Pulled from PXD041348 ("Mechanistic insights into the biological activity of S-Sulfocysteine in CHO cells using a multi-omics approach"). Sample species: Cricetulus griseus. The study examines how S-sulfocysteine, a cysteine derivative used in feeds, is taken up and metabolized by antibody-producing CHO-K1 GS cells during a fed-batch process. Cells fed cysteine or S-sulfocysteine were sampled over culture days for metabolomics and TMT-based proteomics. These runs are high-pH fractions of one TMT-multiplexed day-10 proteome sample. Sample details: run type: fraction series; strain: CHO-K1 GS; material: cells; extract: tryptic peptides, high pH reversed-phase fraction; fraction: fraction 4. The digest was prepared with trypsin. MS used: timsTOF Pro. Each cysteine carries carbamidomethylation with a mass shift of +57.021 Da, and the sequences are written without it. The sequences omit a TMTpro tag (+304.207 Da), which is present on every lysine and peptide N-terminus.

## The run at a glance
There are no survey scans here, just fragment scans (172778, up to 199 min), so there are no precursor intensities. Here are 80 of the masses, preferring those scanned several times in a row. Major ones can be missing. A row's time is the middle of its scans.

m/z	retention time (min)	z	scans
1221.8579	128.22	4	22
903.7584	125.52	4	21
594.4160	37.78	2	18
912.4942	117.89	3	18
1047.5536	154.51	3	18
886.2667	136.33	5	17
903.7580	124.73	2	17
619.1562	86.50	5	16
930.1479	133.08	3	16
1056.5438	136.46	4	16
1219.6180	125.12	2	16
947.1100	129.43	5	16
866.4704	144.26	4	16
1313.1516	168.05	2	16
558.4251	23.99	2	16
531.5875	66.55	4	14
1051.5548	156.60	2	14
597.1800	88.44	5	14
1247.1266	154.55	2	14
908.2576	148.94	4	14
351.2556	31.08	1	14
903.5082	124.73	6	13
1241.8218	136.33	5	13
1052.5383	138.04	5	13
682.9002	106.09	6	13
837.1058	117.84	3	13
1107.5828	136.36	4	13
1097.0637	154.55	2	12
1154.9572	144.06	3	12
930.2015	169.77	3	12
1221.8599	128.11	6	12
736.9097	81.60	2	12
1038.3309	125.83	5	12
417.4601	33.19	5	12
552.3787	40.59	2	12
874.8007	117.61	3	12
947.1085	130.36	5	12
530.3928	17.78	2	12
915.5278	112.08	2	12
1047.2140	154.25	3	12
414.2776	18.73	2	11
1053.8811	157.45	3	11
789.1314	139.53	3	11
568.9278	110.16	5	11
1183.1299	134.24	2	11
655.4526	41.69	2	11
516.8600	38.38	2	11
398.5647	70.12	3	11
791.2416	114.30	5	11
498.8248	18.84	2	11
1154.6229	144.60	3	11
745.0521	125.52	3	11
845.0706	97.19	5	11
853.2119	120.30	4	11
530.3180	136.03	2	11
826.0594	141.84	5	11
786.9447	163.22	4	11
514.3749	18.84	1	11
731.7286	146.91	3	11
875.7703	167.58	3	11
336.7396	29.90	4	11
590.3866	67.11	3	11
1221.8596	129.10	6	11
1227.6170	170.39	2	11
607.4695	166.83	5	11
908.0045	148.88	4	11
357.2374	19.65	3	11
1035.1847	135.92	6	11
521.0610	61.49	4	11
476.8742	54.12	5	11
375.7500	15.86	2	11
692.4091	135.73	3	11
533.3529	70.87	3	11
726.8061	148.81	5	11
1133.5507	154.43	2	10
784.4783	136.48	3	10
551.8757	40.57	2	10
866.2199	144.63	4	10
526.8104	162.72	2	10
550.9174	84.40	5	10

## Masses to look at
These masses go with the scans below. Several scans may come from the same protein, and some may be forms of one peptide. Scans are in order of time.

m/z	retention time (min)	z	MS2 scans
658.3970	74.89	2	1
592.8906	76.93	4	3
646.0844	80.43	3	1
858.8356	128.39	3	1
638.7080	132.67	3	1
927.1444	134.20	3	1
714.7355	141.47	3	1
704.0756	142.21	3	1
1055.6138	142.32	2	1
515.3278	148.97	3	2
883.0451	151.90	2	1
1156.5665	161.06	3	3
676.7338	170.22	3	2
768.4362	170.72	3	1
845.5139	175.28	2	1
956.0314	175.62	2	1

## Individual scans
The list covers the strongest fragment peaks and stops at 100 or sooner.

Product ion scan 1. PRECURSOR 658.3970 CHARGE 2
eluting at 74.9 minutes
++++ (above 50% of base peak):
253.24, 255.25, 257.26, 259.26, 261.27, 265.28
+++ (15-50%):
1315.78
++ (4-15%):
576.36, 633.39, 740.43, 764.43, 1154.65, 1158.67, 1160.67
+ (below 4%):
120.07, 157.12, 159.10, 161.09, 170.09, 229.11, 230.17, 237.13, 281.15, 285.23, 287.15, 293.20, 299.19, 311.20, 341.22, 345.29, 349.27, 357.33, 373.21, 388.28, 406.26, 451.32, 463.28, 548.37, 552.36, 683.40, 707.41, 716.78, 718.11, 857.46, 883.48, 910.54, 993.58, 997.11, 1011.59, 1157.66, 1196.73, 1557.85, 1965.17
Proposed sequence: GTIMGTK
Match probability: 65%
Next best: TGIMGTK [25%]
Fragment ions under the best match:
- 451.32: y1
- 463.28: b2
- 548.37: a3
- 552.36: y2
- 576.36: b3
- 707.41: b4
- 740.43: y4
- 764.43: b5
- 1315.78: prec

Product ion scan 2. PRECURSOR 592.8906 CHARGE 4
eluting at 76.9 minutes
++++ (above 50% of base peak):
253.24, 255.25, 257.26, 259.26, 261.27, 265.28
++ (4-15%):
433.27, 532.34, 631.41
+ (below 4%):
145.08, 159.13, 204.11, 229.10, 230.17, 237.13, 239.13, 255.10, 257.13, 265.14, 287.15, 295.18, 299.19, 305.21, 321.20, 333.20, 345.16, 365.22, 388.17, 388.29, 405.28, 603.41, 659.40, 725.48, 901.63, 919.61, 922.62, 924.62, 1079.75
Proposed sequence: QVVPEKPVKK
Match probability: 90%
Fragment ions:
- 305.21: cleaved tag
- 405.28: a1
- 433.27: b1
- 532.34: b2
- 603.41: a3
- 631.41: b3
- 1079.75: y4

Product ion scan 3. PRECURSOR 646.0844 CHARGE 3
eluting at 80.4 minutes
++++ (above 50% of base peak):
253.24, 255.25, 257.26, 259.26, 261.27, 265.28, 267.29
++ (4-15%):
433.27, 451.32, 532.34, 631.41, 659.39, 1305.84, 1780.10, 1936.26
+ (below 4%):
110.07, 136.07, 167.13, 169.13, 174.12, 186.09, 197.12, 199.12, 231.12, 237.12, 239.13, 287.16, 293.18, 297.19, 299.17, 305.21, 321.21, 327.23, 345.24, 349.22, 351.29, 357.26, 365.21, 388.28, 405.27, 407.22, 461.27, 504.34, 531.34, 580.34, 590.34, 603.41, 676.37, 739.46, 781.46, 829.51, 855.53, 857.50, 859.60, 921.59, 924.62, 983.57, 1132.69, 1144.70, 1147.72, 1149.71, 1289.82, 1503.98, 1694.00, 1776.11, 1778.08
Against scan 2, this peptide measures about 432.30 Da lighter. Recurring here: that scan's b1, b2 and b3.
Proposed sequence: QVVPEKPVK
Match probability: 90%
Fragment ions:
- 305.21: cleaved tag
- 405.27: a1
- 433.27: b1
- 451.32: y1
- 504.34: a2
- 532.34: b2
- 603.41: a3
- 631.41: b3
- 829.51: a5
- 857.50: b5
- 1289.82: b6
- 1305.84: y6
- 1503.98: y8

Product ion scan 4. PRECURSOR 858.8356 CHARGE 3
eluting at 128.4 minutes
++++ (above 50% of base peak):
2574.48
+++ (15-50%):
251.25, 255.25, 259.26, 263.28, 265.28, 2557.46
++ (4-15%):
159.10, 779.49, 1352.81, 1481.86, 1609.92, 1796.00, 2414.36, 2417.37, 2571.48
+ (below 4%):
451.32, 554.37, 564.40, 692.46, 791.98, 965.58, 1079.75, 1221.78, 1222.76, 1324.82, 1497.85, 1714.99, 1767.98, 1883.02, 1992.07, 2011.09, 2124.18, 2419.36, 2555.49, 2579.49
Proposed sequence: KGISLNMEQWSQLK
Match probability: 99%
Fragment ions:
- 451.32: y1
- 554.37: b5 2+
- 564.40: y2
- 692.46: y3
- 779.49: y4
- 965.58: y5
- 1221.78: b6
- 1324.82: a7
- 1352.81: b7
- 1481.86: b8
- 1609.92: b9
- 1796.00: b10
- 1883.02: b11
- 2011.09: b12
- 2124.18: b13
- 2574.48: prec

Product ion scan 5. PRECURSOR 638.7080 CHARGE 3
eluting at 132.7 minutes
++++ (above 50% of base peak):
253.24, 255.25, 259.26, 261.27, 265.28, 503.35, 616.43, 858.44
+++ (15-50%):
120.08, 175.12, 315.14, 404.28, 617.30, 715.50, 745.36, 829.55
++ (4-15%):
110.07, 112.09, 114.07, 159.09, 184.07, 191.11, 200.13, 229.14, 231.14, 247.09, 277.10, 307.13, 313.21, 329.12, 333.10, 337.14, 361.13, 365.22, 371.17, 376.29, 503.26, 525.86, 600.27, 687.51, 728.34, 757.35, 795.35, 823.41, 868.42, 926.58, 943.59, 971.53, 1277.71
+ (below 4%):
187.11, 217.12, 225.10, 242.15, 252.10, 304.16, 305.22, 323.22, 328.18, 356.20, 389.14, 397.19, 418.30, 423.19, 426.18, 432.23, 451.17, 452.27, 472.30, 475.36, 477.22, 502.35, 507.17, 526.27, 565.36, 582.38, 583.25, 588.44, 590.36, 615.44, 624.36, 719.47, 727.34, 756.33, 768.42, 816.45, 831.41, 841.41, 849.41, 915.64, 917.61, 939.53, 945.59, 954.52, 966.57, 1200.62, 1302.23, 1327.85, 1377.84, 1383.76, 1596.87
Proposed sequence: VVLVNNILQNAQER
Match probability: 99%
Fragment ions:
- 112.09: immonium R-NH3
- 175.12: y1
- 304.16: y2
- 376.29: a1
- 404.28: b1
- 475.36: a2
- 503.26: y4
- 503.35: b2
- 588.44: a3
- 600.27: y5-NH3
- 616.43: b3
- 617.30: y5
- 687.51: a4
- 715.50: b4
- 727.34: y6-H2O
- 728.34: y6-NH3
- 745.36: y6
- 829.55: b5
- 841.41: y7-NH3
- 858.44: y7
- 943.59: b6
- 971.53: y8

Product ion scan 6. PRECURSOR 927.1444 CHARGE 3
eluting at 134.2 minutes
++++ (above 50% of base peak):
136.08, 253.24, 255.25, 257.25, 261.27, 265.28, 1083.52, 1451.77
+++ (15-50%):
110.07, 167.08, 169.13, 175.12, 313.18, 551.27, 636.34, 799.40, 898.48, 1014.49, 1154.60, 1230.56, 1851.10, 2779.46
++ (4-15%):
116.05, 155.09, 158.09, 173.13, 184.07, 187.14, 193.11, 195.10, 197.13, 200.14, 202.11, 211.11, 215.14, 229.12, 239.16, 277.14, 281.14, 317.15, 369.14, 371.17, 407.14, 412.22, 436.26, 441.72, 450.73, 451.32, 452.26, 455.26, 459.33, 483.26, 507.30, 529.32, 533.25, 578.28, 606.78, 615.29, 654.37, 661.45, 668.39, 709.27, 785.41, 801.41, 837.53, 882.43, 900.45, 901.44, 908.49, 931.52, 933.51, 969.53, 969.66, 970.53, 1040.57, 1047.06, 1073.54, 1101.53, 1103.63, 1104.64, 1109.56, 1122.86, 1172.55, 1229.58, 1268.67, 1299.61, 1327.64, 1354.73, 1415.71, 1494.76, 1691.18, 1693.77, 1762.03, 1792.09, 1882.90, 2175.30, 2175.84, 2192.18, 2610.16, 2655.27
Proposed sequence: MAEYTNSAGVPSLNAALMHTLQR
Match probability: 99%
Fragment ions:
- 110.07: immonium H
- 136.08: immonium Y
- 158.09: y1-NH3
- 175.12: y1
- 412.22: internal PSLN
- 436.26: b1
- 483.26: internal PSLNA
- 507.30: b2
- 636.34: b3
- 654.37: y5
- 785.41: y6
- 799.40: b4
- 882.43: b5-H2O
- 898.48: y7
- 900.45: b5
- 969.53: y8
- 1014.49: b6
- 1040.57: y9
- 1083.52: b7-H2O
- 1101.53: b7
- 1154.60: y10
- 1172.55: b8
- 1229.58: b9
- 1354.73: y12
- 1451.77: y13

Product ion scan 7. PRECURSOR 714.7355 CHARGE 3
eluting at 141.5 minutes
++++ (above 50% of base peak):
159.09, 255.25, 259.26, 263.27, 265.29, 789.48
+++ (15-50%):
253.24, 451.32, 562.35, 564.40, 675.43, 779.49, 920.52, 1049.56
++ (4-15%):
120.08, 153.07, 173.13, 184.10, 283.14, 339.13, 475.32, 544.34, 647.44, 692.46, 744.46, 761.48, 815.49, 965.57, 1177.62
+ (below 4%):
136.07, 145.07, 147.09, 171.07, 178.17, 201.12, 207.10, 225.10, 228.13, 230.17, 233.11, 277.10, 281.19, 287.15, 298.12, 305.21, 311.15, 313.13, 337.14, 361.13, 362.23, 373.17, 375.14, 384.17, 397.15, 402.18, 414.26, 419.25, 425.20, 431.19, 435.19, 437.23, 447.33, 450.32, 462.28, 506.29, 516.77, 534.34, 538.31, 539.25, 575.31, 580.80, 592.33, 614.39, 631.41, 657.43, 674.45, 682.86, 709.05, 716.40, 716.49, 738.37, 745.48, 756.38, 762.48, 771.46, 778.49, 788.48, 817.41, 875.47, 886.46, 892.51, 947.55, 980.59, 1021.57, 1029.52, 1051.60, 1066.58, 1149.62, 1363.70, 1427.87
Relative to scan 4, this peptide measures about 432.30 Da lighter. Shared peaks include that scan's y1, y2, y3, y4 and y5. Shifted by that mass: that scan's b6 to 789.48 (b5 here), b7 to 920.52 (b6 here), b8 to 1049.56 (b7 here), b9 to 1177.62 (b8 here), b10 to 1363.70 (b9 here).
Proposed sequence: GISLNMEQWSQLK
Match probability: 99%
Fragment ions:
- 159.09: immonium W
- 305.21: cleaved tag
- 362.23: b1
- 384.17: internal QWS-H2O
- 402.18: internal QWS
- 447.33: a2
- 451.32: y1
- 475.32: b2
- 538.31: y6-H2O 2+
- 544.34: b3-H2O
- 562.35: b3
- 564.40: y2
- 647.44: a4
- 657.43: b4-H2O
- 674.45: y3-H2O
- 675.43: b4
- 692.46: y3
- 709.05: prec-NH3 3+
- 761.48: y4-H2O
- 771.46: b5-H2O
- 779.49: y4
- 789.48: b5
- 920.52: b6
- 947.55: y5-H2O
- 965.57: y5
- 1021.57: a7
- 1049.56: b7
- 1149.62: a8
- 1177.62: b8
- 1363.70: b9

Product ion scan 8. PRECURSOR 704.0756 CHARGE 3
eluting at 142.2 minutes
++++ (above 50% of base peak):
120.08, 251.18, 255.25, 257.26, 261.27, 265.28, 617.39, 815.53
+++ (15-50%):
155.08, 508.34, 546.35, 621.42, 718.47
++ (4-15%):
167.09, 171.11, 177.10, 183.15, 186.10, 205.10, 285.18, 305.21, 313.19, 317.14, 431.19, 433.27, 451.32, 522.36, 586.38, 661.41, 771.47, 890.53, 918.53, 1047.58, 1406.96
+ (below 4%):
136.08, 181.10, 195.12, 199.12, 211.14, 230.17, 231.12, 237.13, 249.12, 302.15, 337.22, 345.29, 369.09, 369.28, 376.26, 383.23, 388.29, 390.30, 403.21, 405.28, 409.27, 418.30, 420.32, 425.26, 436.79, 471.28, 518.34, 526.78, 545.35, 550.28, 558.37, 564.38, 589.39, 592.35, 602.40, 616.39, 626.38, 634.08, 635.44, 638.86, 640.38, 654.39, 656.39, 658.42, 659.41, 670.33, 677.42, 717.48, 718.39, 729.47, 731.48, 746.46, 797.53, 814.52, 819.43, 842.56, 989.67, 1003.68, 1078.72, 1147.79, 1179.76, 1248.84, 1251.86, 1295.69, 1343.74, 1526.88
Proposed sequence: QIAPGFEFTPPLGK
Match probability: 99%
Fragment ions:
- 120.08: immonium F
- 302.15: internal PGF
- 305.21: cleaved tag
- 405.28: a1
- 431.19: internal PGFE
- 433.27: b1
- 451.32: y1
- 508.34: y2
- 546.35: b2
- 617.39: b3
- 621.42: y3
- 718.47: y4
- 771.47: b5
- 815.53: y5
- 890.53: a6
- 918.53: b6
- 1047.58: b7
- 1295.69: b9

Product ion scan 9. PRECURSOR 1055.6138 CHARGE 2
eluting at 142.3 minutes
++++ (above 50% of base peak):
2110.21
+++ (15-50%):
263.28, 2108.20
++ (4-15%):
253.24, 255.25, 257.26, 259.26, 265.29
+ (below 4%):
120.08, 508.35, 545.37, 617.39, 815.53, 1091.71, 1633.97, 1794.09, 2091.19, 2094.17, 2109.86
Same neutral mass as scan 8, at another charge and at about the same time. The peaks in common include that scan's b3, y2 and y5.
Proposed sequence: QIAPGFEFTPPLGK
Match probability: 60%
Next best: anything else [40%]
Fragment ions:
- 120.08: immonium F
- 508.35: y2
- 617.39: b3
- 815.53: y5
- 2110.21: prec

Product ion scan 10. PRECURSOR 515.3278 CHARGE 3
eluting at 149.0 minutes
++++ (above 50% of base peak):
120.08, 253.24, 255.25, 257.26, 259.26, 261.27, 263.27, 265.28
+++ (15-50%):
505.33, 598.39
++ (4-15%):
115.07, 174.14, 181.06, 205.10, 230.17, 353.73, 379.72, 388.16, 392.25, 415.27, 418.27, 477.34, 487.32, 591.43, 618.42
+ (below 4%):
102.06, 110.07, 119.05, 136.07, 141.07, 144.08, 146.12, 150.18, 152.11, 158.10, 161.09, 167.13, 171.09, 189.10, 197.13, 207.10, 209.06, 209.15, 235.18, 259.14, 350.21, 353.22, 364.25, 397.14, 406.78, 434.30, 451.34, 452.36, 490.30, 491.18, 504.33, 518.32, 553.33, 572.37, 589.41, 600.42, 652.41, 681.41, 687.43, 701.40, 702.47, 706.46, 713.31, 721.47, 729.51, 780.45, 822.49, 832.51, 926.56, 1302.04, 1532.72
Proposed sequence: SLLSQLFK
Match probability: 30%
Next best: anything else [70%]
Fragment ions:
- 120.08: immonium F
- 364.25: a1
- 392.25: b1
- 434.30: y1-NH3
- 477.34: a2
- 487.32: b2-H2O
- 505.33: b2
- 598.39: y2
- 618.42: b3
- 687.43: b4-H2O
- 822.49: y4-NH3
- 926.56: y5

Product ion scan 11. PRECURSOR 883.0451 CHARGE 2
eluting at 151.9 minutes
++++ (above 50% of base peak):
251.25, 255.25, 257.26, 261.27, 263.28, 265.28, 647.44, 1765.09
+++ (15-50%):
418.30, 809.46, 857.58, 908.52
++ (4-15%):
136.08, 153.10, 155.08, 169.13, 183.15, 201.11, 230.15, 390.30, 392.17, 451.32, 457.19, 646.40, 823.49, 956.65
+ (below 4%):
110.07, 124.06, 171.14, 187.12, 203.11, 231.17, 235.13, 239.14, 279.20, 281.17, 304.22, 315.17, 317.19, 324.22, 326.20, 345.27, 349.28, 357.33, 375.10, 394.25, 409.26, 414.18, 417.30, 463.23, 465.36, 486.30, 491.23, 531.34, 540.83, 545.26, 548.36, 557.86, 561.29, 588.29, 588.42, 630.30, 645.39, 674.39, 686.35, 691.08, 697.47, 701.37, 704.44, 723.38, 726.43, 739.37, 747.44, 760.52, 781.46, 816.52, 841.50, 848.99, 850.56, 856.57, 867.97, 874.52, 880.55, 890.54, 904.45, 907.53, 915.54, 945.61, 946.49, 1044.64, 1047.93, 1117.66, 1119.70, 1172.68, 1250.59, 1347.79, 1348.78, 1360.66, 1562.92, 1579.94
Proposed sequence: IPMYVPIPVK
Match probability: 99%
Fragment ions:
- 136.08: immonium Y
- 390.30: a1
- 418.30: b1
- 451.32: y1
- 491.23: internal PMYV
- 646.40: b3
- 647.44: y3
- 701.37: internal PMYVPI
- 760.52: y4
- 781.46: a4
- 809.46: b4
- 857.58: y5
- 908.52: b5
- 956.65: y6
- 1119.70: y7
- 1347.79: y9
- 1765.09: prec

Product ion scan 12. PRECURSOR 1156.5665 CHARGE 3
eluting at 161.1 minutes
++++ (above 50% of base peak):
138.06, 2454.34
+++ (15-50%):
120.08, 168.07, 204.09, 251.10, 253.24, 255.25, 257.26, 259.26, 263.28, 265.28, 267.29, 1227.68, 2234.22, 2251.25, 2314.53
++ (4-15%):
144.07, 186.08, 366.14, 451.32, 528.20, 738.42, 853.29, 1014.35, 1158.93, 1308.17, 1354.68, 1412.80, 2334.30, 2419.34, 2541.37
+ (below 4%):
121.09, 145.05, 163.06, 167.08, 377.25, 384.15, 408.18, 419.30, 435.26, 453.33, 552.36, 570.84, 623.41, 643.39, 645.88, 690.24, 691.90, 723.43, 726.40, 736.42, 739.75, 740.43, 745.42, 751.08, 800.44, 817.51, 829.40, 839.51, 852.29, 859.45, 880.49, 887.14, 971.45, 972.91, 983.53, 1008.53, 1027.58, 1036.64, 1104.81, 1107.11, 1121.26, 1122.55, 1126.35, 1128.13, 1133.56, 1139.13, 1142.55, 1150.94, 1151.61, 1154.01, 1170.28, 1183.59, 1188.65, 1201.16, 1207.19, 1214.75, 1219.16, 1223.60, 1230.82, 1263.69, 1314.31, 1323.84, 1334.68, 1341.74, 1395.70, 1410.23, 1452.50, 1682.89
Proposed sequence: APFFFLLSN(+1216.42)ATDATK
Match probability: 90%
Fragment ions:
- 120.08: immonium F
- 121.09: immonium F iso1
- 138.06: ox HexNAc fragment
- 144.07: ox HexNAc fragment
- 168.07: ox HexNAc-2H2O
- 186.08: ox HexNAc-H2O
- 204.09: ox HexNAc
- 366.14: ox HexHexNAc
- 451.32: y1
- 528.20: ox Hex2HexNAc
- 552.36: y2
- 623.41: y3
- 738.42: y4
- 751.08: Y0 3+
- 1027.58: b6
- 1227.68: Y1 2+
- 1341.74: b9
- 1410.23: Y3 2+
- 1412.80: b10
- 1682.89: b13-NH3
- 2251.25: Y0
- 2454.34: Y1

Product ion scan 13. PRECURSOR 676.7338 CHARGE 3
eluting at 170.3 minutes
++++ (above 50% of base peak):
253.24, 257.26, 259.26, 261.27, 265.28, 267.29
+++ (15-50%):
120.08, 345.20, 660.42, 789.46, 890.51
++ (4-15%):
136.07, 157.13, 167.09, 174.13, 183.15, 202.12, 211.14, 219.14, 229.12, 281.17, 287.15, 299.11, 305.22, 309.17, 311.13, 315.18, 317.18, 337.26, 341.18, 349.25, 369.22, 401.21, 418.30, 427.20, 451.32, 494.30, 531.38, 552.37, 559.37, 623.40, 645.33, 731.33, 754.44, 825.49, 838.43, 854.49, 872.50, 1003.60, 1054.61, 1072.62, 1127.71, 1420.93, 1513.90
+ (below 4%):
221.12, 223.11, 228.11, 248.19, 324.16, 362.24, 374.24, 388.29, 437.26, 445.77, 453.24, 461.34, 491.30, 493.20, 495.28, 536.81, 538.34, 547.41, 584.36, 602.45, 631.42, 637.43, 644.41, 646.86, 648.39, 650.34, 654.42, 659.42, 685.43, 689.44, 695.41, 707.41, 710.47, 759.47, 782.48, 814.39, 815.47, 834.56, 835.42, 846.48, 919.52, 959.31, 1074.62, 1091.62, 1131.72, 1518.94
Proposed sequence: LIEETISIAMATK
Match probability: 90%
Fragment ions:
- 418.30: b1
- 451.32: y1
- 531.38: b2
- 552.37: y2
- 623.40: y3
- 660.42: b3
- 754.44: y4
- 789.46: b4
- 825.49: y5
- 872.50: b5-H2O
- 890.51: b5
- 1003.60: b6
- 1072.62: b7-H2O

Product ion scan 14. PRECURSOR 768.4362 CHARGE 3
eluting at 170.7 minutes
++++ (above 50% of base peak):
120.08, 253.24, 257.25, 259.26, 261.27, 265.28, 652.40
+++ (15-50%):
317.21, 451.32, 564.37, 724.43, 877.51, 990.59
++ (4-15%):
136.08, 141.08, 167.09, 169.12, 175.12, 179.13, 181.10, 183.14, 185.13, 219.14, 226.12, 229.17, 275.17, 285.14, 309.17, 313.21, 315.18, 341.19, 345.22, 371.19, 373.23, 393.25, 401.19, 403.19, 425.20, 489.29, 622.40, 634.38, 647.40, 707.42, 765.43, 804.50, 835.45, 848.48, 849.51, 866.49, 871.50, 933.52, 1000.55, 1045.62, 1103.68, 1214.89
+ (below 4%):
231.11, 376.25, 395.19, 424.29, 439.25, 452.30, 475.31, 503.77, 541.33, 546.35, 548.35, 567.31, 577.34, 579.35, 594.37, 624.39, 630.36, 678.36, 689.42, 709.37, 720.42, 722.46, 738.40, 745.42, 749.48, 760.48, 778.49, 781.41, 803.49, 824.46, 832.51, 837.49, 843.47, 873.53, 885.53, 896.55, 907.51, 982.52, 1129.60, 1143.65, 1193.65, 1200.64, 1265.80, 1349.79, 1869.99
Proposed sequence: FLSPQLIAEEFCLK
Match probability: 99%
Fragment ions:
- 120.08: immonium F
- 424.29: a1
- 451.32: y1
- 624.39: a3
- 634.38: b3-H2O
- 652.40: b3
- 707.42: y3-NH3
- 724.43: y3
- 871.50: y4
- 877.51: b5
- 982.52: y5-H2O
- 990.59: b6
- 1000.55: y5
- 1103.68: b7
- 1129.60: y6
- 1200.64: y7

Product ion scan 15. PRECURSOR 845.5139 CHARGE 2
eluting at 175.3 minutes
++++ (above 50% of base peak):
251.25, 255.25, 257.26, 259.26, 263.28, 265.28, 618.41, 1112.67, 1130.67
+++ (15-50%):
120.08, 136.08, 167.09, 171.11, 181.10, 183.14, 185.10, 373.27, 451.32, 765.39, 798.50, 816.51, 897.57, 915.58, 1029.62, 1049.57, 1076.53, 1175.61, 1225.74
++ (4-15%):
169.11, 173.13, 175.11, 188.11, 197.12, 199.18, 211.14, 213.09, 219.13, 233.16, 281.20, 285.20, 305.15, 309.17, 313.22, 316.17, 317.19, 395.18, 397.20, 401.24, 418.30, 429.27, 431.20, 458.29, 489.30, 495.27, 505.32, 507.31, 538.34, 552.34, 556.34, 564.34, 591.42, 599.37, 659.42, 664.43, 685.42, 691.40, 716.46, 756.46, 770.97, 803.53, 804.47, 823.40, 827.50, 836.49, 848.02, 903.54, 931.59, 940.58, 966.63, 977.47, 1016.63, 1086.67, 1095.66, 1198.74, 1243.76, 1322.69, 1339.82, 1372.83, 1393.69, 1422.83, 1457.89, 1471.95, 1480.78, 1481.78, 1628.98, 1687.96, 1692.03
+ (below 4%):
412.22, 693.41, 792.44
Proposed sequence: LSLPTVNTLLTTL
Match probability: 99%
Fragment ions:
- 418.30: b1
- 429.27: y4-H2O
- 505.32: b2
- 618.41: b3
- 798.50: b5-H2O
- 816.51: b5
- 897.57: b6-H2O
- 915.58: b6
- 1029.62: b7
- 1112.67: b8-H2O
- 1130.67: b8
- 1225.74: b9-H2O
- 1243.76: b9
- 1339.82: b10-NH3
- 1457.89: b11

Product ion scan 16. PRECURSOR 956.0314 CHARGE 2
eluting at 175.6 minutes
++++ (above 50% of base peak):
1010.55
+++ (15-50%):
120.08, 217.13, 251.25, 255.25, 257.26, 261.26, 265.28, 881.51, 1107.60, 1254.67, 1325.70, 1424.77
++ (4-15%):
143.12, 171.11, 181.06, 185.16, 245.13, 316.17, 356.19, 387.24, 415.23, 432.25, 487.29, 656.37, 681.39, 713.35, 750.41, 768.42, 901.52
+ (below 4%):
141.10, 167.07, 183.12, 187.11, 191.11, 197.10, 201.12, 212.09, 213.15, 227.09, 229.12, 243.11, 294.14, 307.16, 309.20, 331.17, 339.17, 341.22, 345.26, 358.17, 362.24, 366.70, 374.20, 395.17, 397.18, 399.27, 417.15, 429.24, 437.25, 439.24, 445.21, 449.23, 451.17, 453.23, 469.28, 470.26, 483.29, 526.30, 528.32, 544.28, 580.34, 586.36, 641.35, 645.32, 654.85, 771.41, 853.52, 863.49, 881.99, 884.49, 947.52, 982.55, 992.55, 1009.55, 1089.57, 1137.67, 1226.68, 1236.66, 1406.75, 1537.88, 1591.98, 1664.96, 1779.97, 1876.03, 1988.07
Proposed sequence: GAFTSLEPFAVLQNL
Match probability: 99%
Fragment ions:
- 120.08: immonium F
- 201.12: internal SL
- 217.13: internal PF-CO
- 229.12: y2-NH3
- 243.11: internal QN
- 245.13: internal PF
- 316.17: internal PFA
- 341.22: internal VLQ
- 356.19: y3-H2O
- 362.24: b1
- 374.20: y3
- 415.23: internal PFAV
- 445.21: internal EPFA
- 469.28: y4-H2O
- 470.26: y4-NH3
- 487.29: y4
- 528.32: internal PFAVL
- 580.34: b3
- 586.36: y5
- 656.37: internal PFAVLQ
- 681.39: b4
- 750.41: b5-H2O
- 768.42: b5
- 863.49: b6-H2O
- 881.51: b6
- 884.49: y8-NH3
- 901.52: y8
- 947.52: prec-NH3 2+
- 982.55: a7
- 992.55: b7-H2O
- 1010.55: b7
- 1089.57: b8-H2O
- 1107.60: b8
- 1226.68: a9
- 1236.66: b9-H2O
- 1254.67: b9
- 1325.70: b10
- 1406.75: b11-H2O
- 1424.77: b11
- 1779.97: b14

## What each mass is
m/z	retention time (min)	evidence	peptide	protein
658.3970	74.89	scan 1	GTIMGTK (uncertain)	Kif26a, if the peptide is right
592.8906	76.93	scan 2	QVVPEKPVKK	Sub1
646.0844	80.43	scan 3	QVVPEKPVK	Sub1
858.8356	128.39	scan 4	KGISLNMEQWSQLK	Sub1
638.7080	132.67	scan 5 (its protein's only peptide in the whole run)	VVLVNNILQNAQER	Snapin (rests on one peptide)
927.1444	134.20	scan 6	MAEYTNSAGVPSLNAALMHTLQR	GOSR1
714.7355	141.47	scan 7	GISLNMEQWSQLK	Sub1
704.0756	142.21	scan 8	QIAPGFEFTPPLGK	Uncharacterized protein LOC118238197 (A0A9J7K0H3)
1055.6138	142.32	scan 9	QIAPGFEFTPPLGK (uncertain)	Uncharacterized protein LOC118238197 (A0A9J7K0H3), if the peptide is right
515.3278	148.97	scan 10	SLLSQLFK (only a guess)	Nek1, if the peptide is right
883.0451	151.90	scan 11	IPMYVPIPVK	Uncharacterized protein LOC118238197 (A0A9J7K0H3)
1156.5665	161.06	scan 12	APFFFLLSN(+1216.42)ATDATK	Uncharacterized protein LOC118238197 (A0A9J7K0H3)
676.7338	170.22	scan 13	LIEETISIAMATK	GOSR1
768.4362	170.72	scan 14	FLSPQLIAEEFCLK	Nek1
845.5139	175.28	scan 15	LSLPTVNTLLTTL	Uncharacterized protein LOC118238197 (A0A9J7K0H3)
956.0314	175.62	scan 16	GAFTSLEPFAVLQNL	Uncharacterized protein LOC118238197 (A0A9J7K0H3)

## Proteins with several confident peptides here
- Scans 2, 3, 4 and 7: 4 peptides of Activated RNA polymerase II transcriptional coactivator p15 (Sub1, A0A8C2LFM7). These scans cover residues 30-39 and 101-114 of its 127 residues.
- Scans 6 and 13: 2 peptides of Golgi SNAP receptor complex member 1 (GOSR1, O08522). These scans cover residues 88-110 and 176-188 of its 250 residues.
- Scans 8, 11, 12, 15 and 16: 5 peptides of Uncharacterized protein LOC118238197 (LOC118238197, A0A9J7K0H3). These scans cover residues 196-209, 240-254, 295-309, 339-348 and 508-520 of its 583 residues. Scan 9 may belong here too.